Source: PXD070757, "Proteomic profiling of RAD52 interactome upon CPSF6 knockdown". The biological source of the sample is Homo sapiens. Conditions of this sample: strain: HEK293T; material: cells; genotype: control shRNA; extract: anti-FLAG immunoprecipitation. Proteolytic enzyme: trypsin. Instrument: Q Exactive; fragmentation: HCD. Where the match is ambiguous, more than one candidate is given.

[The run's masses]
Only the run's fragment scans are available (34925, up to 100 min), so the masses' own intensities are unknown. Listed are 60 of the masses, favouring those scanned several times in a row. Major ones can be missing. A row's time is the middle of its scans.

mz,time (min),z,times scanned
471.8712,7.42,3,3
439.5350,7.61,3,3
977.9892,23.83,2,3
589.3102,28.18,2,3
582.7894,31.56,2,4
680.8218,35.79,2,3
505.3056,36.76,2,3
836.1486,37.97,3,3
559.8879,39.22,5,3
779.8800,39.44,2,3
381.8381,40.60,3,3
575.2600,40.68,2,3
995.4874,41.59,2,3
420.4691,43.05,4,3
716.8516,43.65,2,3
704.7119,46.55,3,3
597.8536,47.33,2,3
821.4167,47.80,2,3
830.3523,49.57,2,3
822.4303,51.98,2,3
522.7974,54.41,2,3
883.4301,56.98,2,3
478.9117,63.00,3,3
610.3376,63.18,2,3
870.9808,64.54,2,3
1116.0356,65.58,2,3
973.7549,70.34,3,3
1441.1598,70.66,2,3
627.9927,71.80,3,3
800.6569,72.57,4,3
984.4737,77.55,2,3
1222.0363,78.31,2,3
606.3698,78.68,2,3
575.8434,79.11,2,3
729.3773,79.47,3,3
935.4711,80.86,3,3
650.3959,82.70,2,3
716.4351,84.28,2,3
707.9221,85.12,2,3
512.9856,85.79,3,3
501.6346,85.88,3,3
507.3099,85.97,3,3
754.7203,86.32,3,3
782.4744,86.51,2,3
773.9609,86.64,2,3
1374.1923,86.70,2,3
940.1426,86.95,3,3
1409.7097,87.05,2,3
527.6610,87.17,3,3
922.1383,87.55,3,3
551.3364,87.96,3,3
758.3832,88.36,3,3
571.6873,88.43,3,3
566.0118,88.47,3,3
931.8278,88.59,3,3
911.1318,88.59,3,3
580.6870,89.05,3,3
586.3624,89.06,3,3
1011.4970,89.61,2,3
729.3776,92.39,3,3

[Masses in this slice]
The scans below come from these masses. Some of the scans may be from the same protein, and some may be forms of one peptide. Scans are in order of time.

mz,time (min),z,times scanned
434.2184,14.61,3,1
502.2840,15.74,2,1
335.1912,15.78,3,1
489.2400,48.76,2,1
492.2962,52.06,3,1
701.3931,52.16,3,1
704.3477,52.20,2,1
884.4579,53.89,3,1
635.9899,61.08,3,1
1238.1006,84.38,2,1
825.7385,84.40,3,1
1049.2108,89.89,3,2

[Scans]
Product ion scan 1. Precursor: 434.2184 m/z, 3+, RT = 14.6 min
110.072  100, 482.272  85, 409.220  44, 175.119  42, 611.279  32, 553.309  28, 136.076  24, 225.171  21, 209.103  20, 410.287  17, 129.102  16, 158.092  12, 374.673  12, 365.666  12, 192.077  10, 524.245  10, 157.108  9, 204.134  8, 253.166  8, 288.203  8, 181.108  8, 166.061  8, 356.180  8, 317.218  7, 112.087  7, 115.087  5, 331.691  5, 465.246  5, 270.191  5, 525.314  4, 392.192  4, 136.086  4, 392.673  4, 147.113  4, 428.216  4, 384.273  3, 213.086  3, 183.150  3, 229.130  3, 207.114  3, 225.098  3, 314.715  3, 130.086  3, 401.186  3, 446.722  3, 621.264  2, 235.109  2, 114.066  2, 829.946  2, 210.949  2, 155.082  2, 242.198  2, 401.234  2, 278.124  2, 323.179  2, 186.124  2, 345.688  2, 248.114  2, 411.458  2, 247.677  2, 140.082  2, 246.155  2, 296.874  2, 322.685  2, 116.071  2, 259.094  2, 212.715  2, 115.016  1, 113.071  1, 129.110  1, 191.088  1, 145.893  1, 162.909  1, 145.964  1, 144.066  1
Best hit: RLPDAHSDYAR, 0.99
Protein: RNA-binding protein 14 (RBM14, Q96PK6)
Assigned peaks:
mz,ion
175.119,y1
246.155,y2
409.220,y3
524.245,y4
611.279,y5
374.673,y6^2
270.191,b2
482.272,b4
553.309,b5
345.688,b6^2
446.722,b8^2
157.108,y1-H2O
158.092,y1-NH3
229.130,y2-NH3
392.192,y3-NH3
365.666,y6-H2O^2
401.186,y7-H2O^2
253.166,b2-NH3
465.246,b4-NH3
242.198,a2
525.314,a5
428.216,precursor-H2O^3
181.108,internal-AH-CO
207.114,internal-YA-CO
209.103,internal-AH
213.086,internal-PD
225.098,internal-HS
235.109,internal-YA
110.072,imm H
112.087,imm R-NH3
136.076,imm Y

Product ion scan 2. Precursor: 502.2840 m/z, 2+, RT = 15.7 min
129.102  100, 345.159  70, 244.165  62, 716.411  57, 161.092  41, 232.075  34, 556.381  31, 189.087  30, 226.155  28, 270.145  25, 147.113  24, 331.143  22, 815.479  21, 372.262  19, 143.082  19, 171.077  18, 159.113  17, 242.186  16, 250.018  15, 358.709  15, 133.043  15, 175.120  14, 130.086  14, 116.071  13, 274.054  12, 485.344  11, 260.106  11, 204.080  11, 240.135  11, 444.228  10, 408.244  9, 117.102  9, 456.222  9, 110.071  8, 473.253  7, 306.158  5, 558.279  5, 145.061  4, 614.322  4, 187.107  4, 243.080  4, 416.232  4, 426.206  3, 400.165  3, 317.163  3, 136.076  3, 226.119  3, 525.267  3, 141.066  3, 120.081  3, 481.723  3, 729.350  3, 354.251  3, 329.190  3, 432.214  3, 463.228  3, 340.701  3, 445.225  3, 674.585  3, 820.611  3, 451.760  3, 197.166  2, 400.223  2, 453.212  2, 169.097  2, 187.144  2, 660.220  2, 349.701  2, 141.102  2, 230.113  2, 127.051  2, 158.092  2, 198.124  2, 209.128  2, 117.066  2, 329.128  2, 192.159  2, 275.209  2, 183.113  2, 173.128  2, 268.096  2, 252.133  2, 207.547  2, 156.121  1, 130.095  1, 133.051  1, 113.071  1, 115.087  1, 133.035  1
Best hit: TSVC[Carbamidomethyl]ALKPK, 0.99
Protein: Guanine nucleotide-binding protein subunit beta-like protein 1 (GNB1L, Q9BYB4)
Assigned peaks:
mz,ion
147.113,y1
244.165,y2
372.262,y3
485.344,y4
556.381,y5
716.411,y6
358.709,y6^2
815.479,y7
408.244,y7^2
451.760,y8^2
189.087,b2
129.102,y1-H2O
130.086,y1-NH3
226.155,y2-H2O
354.251,y3-H2O
171.077,b2-H2O
270.145,b3-H2O
161.092,a2
331.143,internal-VC[Carbamidomethyl]A
345.159,internal-C[Carbamidomethyl]AL
444.228,internal-VC[Carbamidomethyl]AL
473.253,internal-C[Carbamidomethyl]ALK
133.043,imm C(cam)

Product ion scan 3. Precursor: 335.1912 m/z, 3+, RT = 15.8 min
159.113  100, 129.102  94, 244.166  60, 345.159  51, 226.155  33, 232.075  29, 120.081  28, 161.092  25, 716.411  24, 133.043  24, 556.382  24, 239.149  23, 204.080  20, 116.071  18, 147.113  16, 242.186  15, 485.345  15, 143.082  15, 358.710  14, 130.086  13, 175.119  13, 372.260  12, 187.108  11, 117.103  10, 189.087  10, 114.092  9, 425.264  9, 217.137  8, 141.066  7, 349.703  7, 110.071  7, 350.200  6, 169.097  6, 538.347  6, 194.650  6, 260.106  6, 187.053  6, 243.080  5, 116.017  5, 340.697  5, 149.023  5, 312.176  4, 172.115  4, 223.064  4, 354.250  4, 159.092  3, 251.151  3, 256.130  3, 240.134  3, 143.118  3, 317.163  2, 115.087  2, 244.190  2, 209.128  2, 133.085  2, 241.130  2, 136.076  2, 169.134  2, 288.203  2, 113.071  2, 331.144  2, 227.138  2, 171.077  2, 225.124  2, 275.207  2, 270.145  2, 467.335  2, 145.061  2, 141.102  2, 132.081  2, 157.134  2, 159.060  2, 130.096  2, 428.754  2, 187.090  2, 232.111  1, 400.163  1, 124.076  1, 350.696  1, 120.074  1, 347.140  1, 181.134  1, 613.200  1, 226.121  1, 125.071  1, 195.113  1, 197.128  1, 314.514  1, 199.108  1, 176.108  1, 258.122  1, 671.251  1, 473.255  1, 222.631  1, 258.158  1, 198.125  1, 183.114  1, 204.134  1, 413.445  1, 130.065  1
Same neutral mass as scan 2, at another charge and at about the same time. Recurring here: that scan's b2, y1, y2, y3, y4, y5, y6 and y6^2.
Best hit: TSVC[Carbamidomethyl]ALKPK, 0.99
Protein: Guanine nucleotide-binding protein subunit beta-like protein 1 (GNB1L, Q9BYB4)
Assigned peaks:
mz,ion
147.113,y1
244.166,y2
372.260,y3
485.345,y4
556.382,y5
716.411,y6
358.710,y6^2
189.087,b2
129.102,y1-H2O
130.086,y1-NH3
226.155,y2-H2O
227.138,y2-NH3
354.250,y3-H2O
467.335,y4-H2O
350.200,y6-NH3^2
171.077,b2-H2O
270.145,b3-H2O
161.092,a2
331.144,internal-VC[Carbamidomethyl]A
345.159,internal-C[Carbamidomethyl]AL
347.140,internal-SVC[Carbamidomethyl]
473.255,internal-C[Carbamidomethyl]ALK
133.043,imm C(cam)

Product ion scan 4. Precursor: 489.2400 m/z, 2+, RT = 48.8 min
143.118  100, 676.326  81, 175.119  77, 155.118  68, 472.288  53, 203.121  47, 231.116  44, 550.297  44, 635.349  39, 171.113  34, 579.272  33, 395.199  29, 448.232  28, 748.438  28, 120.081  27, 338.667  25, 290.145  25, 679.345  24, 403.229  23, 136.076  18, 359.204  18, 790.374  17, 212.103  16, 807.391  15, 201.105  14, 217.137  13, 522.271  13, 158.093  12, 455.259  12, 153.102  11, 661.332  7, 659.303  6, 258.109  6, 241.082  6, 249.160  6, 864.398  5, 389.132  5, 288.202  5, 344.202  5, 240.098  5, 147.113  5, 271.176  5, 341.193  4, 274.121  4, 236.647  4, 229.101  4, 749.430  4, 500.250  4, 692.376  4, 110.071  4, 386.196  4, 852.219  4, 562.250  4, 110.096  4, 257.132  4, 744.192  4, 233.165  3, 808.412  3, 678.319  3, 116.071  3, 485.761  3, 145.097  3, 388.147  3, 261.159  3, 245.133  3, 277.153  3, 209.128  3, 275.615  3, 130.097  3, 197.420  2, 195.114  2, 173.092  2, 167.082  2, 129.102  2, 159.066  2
Best hit: LGMPMC[Carbamidomethyl]LR, 0.99
Protein: Guanine nucleotide-binding protein subunit beta-like protein 1 (GNB1L, Q9BYB4)
Assigned peaks:
mz,ion
175.119,y1
288.202,y2
448.232,y3
579.272,y4
290.145,y4^2
676.326,y5
338.667,y5^2
864.398,y7
171.113,b2
158.093,y1-NH3
271.176,y2-NH3
562.250,y4-NH3
659.303,y5-NH3
153.102,b2-H2O
143.118,a2
389.132,internal-PMC[Carbamidomethyl]

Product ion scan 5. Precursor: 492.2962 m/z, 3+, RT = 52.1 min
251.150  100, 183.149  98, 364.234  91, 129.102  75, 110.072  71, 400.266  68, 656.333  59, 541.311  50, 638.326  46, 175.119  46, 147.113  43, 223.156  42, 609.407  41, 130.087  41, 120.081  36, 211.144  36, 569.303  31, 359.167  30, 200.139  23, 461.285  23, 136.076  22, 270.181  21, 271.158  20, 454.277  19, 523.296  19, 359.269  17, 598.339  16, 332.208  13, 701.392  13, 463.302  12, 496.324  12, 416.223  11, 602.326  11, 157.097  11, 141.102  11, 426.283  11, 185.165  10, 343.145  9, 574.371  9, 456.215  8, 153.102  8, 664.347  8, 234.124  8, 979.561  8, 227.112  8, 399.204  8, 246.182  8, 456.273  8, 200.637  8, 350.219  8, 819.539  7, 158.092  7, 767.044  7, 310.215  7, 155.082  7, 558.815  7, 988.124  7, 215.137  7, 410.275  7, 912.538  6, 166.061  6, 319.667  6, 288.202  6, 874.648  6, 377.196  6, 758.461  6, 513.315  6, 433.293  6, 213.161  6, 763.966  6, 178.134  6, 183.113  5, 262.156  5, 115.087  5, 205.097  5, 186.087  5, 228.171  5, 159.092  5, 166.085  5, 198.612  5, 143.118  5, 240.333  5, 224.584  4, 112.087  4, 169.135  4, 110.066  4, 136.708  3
Best hit: DSRPLSPILHIVK, 0.99
Protein: Protein transport protein Sec24B (SEC24B, O95487)
Assigned peaks:
mz,ion
147.113,y1
246.182,y2
359.269,y3
496.324,y4
609.407,y5
819.539,y7
410.275,y7^2
359.167,b3
456.215,b4
569.303,b5
656.333,b6
377.196,b7^2
979.561,b9
558.815,b10^2
129.102,y1-H2O
130.087,y1-NH3
228.171,y2-H2O
638.326,b6-H2O
319.667,b6-H2O^2
541.311,a5
350.219,internal-HIV
364.234,internal-ILH
454.277,internal-SRPL
461.285,internal-PILH
463.302,internal-LHIV
574.371,internal-PILHI
110.072,imm H
112.087,imm R-NH3

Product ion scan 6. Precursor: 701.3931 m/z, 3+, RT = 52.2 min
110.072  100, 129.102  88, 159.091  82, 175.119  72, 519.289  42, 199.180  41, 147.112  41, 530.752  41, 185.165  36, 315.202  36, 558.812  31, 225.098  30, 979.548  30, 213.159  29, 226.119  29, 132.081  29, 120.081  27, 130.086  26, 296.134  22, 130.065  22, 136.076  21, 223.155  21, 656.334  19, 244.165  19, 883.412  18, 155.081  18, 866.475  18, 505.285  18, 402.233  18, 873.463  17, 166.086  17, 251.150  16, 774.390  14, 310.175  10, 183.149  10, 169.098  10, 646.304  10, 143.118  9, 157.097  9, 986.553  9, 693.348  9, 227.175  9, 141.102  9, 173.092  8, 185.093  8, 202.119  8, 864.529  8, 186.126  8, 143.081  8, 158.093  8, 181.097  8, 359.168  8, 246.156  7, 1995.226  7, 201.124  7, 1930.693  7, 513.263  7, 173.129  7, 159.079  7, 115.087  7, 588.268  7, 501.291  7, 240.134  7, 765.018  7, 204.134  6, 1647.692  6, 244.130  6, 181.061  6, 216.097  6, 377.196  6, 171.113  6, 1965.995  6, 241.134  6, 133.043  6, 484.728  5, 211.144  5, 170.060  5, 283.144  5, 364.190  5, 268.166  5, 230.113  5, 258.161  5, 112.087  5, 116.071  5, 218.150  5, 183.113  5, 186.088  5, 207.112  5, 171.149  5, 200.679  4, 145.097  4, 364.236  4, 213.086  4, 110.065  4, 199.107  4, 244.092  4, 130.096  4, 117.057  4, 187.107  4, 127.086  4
Relative to scan 5, this peptide measures about 627.29 Da heavier. Recurring here: scan 5's b3, b6, b7^2, b9, b10^2 and y1. Shifted by that mass: scan 5's y2 to 873.463 (y8 here), y3 to 986.553 (y9 here).
Best hit: DSRPLSPILHIVKDESPAK, 0.99
Protein: Protein transport protein Sec24B (SEC24B, O95487)
Assigned peaks:
mz,ion
147.112,y1
218.150,y2
315.202,y3
402.233,y4
646.304,y6
774.390,y7
873.463,y8
986.553,y9
359.168,b3
656.334,b6
377.196,b7^2
866.475,b8
979.548,b9
558.812,b10^2
129.102,y1-H2O
130.086,y1-NH3
201.124,y2-NH3
513.263,y5-H2O
364.236,internal-ILH
110.072,imm H
112.087,imm R-NH3

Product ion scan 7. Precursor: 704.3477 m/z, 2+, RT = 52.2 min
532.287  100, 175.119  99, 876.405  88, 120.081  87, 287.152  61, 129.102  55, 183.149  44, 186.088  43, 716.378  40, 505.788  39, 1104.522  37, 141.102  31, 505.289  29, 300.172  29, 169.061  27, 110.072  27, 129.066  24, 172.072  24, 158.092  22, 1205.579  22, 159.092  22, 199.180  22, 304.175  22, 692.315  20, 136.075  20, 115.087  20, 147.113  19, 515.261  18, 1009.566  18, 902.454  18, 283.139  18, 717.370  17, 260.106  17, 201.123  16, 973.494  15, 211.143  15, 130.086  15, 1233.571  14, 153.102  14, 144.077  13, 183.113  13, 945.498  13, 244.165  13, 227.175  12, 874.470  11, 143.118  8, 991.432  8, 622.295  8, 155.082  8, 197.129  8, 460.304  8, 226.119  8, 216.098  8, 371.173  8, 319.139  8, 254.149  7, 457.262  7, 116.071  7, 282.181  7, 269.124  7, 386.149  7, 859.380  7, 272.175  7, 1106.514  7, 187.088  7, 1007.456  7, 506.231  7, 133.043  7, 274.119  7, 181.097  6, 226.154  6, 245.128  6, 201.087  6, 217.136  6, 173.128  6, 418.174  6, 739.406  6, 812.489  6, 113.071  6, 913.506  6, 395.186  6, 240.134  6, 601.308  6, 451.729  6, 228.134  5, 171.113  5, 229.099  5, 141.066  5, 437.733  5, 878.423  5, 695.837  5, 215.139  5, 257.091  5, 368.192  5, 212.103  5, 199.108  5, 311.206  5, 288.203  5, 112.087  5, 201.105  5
Best hit: FRLDC[Carbamidomethyl]PLAMER, 0.99
Protein: Vacuolar protein sorting-associated protein 28 homolog (VPS28, Q9UK41)
Assigned peaks:
mz,ion
175.119,y1
506.231,y4
716.378,y6
876.405,y7
991.432,y8
304.175,b2
532.287,b4
692.315,b5
395.186,b6^2
902.454,b7
451.729,b7^2
973.494,b8
1104.522,b9
1233.571,b10
158.092,y1-NH3
418.174,y3-NH3
601.308,y5-H2O
859.380,y7-NH3
622.295,y10-NH3^2
287.152,b2-NH3
515.261,b4-NH3
945.498,a8
1205.579,a10
695.837,precursor-NH3^2
183.149,internal-PL-CO
211.143,internal-PL
282.181,internal-PLA
371.173,internal-C[Carbamidomethyl]PL
112.087,imm R-NH3
120.081,imm F
133.043,imm C(cam)

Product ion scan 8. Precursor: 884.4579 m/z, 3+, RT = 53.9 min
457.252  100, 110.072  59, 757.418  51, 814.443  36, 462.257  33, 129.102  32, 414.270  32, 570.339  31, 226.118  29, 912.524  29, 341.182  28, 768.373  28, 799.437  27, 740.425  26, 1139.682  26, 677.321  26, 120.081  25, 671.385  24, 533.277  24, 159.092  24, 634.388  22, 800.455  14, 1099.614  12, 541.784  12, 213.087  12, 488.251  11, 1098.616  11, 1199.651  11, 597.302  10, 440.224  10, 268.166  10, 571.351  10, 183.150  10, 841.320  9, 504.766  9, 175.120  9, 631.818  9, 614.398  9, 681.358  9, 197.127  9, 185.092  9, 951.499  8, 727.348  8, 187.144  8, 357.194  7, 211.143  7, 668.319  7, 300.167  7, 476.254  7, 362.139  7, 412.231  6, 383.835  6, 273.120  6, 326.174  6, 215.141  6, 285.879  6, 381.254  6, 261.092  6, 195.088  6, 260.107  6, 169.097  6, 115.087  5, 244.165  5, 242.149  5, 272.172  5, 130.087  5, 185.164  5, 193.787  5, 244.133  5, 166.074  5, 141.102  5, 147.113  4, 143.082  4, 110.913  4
Best hit: RAVTTLDGHGGQC[Carbamidomethyl]VTWLQTLPQGR, 0.99
Protein: Guanine nucleotide-binding protein subunit beta-like protein 1 (GNB1L, Q9BYB4)
Assigned peaks:
mz,ion
175.120,y1
457.252,y4
570.339,y5
671.385,y6
799.437,y7
912.524,y8
1098.616,y9
1199.651,y10
757.418,b7
814.443,b8
951.499,b9
476.254,b9^2
504.766,b10^2
533.277,b11^2
597.302,b12^2
677.321,b13^2
440.224,y4-NH3
668.319,b13-H2O^2
768.373,b15-H2O^2
183.150,internal-LP-CO
187.144,internal-TL-CO
195.088,internal-GH
197.127,internal-TL-H2O
211.143,internal-LP
215.141,internal-TL
226.118,internal-PQ
242.149,internal-LQ
260.107,internal-C[Carbamidomethyl]V
110.072,imm H
159.092,imm W
1099.614,y9 isotope

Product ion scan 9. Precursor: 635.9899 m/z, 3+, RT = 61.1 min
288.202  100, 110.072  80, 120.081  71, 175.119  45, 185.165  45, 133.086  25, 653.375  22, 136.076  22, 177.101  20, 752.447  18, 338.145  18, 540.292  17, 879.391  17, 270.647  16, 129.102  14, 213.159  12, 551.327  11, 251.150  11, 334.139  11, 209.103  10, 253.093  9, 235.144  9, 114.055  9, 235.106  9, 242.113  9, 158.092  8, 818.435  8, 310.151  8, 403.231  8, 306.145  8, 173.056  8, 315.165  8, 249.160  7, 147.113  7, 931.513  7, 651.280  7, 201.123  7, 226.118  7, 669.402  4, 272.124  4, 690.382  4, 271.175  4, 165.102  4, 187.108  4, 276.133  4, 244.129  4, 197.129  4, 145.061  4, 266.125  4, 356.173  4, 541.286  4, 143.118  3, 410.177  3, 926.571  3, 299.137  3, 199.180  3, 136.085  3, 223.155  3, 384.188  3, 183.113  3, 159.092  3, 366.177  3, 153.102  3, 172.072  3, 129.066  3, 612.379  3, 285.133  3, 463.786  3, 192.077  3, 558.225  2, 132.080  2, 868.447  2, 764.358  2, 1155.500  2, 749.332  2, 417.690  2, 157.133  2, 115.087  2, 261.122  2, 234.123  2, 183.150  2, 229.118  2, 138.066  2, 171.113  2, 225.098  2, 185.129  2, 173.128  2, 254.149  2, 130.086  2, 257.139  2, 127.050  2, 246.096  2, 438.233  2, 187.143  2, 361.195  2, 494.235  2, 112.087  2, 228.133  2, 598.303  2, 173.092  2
Best hit: [Acetyl]-AQGSHQIDFQVLHDLR, 0.99
Protein: TGF-beta-activated kinase 1 and MAP3K7-binding protein 2 (TAB2, Q9NYJ8)
Assigned peaks:
mz,ion
175.119,y1
288.202,y2
403.231,y3
540.292,y4
270.647,y4^2
653.375,y5
752.447,y6
114.055,b1
242.113,b2
299.137,b3
651.280,b6
764.358,b7
879.391,b8
158.092,y1-NH3
271.175,y2-NH3
127.050,internal-GS-H2O
145.061,internal-GS
185.165,internal-VL-CO
201.123,internal-ID-CO
213.159,internal-VL
223.155,internal-LH-CO
225.098,internal-SH
228.133,internal-QV
229.118,internal-ID
251.150,internal-LH
253.093,internal-HD
266.125,internal-HQ
276.133,internal-FQ
366.177,internal-LHD
410.177,internal-QGSH
494.235,internal-HQID
110.072,imm H
112.087,imm R-NH3
120.081,imm F

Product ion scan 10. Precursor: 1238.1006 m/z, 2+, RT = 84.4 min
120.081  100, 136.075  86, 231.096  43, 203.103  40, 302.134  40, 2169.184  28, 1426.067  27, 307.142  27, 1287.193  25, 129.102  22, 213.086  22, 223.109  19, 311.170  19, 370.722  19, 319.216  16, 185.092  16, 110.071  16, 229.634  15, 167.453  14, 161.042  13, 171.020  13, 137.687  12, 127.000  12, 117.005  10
Best hit: TEAAFSYYEFLLHVQQQIC[Carbamidomethyl]K, 0.60
Protein: Protein transport protein Sec24B (SEC24B, O95487), if the peptide is right
Assigned peaks:
mz,ion
307.142,y2
231.096,b2
302.134,b3
129.102,y1-H2O
213.086,b2-H2O
203.103,a2
110.071,imm H
120.081,imm F
136.075,imm Y

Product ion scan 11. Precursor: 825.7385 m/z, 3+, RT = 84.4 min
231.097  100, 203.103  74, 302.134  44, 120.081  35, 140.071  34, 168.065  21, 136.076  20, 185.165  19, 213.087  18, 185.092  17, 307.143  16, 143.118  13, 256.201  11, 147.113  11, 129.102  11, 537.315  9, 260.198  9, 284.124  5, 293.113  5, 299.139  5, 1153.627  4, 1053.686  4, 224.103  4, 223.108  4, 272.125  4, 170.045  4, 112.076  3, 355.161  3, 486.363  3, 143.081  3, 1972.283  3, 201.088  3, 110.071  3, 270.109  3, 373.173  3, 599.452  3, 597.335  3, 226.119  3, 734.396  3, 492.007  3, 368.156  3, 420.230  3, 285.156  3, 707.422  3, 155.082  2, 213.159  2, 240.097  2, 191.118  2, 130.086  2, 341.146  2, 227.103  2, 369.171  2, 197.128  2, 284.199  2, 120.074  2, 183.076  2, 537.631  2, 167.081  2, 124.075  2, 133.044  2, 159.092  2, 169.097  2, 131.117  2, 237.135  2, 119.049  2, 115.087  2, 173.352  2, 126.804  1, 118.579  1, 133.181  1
Best hit: TEAAFSYYEFLLHVQQQIC[Carbamidomethyl]K, 0.90
Protein: Protein transport protein Sec24B (SEC24B, O95487)
Assigned peaks:
mz,ion
147.113,y1
307.143,y2
420.230,y3
1153.627,y9
231.097,b2
302.134,b3
373.173,b4
129.102,y1-H2O
130.086,y1-NH3
213.087,b2-H2O
284.124,b3-H2O
355.161,b4-H2O
203.103,a2
115.087,internal-AA-CO
143.081,internal-AA
183.076,internal-EA-H2O
201.088,internal-EA
237.135,internal-HV
272.125,internal-EAA
293.113,internal-YE
110.071,imm H
120.081,imm F
133.044,imm C(cam)
136.076,imm Y

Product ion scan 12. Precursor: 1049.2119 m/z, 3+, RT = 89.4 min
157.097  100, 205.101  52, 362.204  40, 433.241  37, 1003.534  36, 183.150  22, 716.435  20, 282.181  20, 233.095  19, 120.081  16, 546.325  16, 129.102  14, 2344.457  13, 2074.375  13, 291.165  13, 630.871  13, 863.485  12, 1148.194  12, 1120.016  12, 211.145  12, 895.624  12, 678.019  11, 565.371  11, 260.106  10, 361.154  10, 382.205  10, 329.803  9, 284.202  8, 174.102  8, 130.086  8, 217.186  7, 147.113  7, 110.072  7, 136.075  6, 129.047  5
Best hit: TMQPLAVLAFHSAAVQC[Carbamidomethyl]VAFTADGLLAAGSK, 0.90
Protein: Guanine nucleotide-binding protein subunit beta-like protein 1 (GNB1L, Q9BYB4)
Assigned peaks:
mz,ion
147.113,y1
291.165,y3
362.204,y4
433.241,y5
546.325,y6
716.435,y8
1003.534,y11
233.095,b2
361.154,b3
129.102,y1-H2O
130.086,y1-NH3
205.101,a2
183.150,internal-PL-CO
211.145,internal-PL
260.106,internal-MQ
282.181,internal-PLA
565.371,internal-PLAVLA
110.072,imm H
120.081,imm F

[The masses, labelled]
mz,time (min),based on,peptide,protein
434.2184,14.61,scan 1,RLPDAHSDYAR,RBM14
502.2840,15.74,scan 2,TSVC[Carbamidomethyl]ALKPK,GNB1L
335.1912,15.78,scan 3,TSVC[Carbamidomethyl]ALKPK,GNB1L
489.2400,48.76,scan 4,LGMPMC[Carbamidomethyl]LR,GNB1L
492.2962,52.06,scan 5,DSRPLSPILHIVK,SEC24B
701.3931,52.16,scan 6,DSRPLSPILHIVKDESPAK,SEC24B
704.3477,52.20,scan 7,FRLDC[Carbamidomethyl]PLAMER,VPS28
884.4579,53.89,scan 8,RAVTTLDGHGGQC[Carbamidomethyl]VTWLQTLPQGR,GNB1L
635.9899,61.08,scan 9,[Acetyl]-AQGSHQIDFQVLHDLR,TAB2
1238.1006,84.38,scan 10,TEAAFSYYEFLLHVQQQIC[Carbamidomethyl]K (uncertain),"SEC24B, if the peptide is right"
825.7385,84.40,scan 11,TEAAFSYYEFLLHVQQQIC[Carbamidomethyl]K,SEC24B
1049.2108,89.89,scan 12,TMQPLAVLAFHSAAVQC[Carbamidomethyl]VAFTADGLLAAGSK,GNB1L

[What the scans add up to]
- Scans 2, 3, 4, 8 and 12: 4 peptides of Guanine nucleotide-binding protein subunit beta-like protein 1 (GNB1L, Q9BYB4). These scans cover residues 58-81, 149-157, 162-169 and 284-314 of its 327 residues.
- Scans 5, 6 and 11: 3 peptides of Protein transport protein Sec24B (SEC24B, O95487). These scans cover residues 1219-1237 and 1249-1268 of its 1268 residues. Scan 10 may belong here too.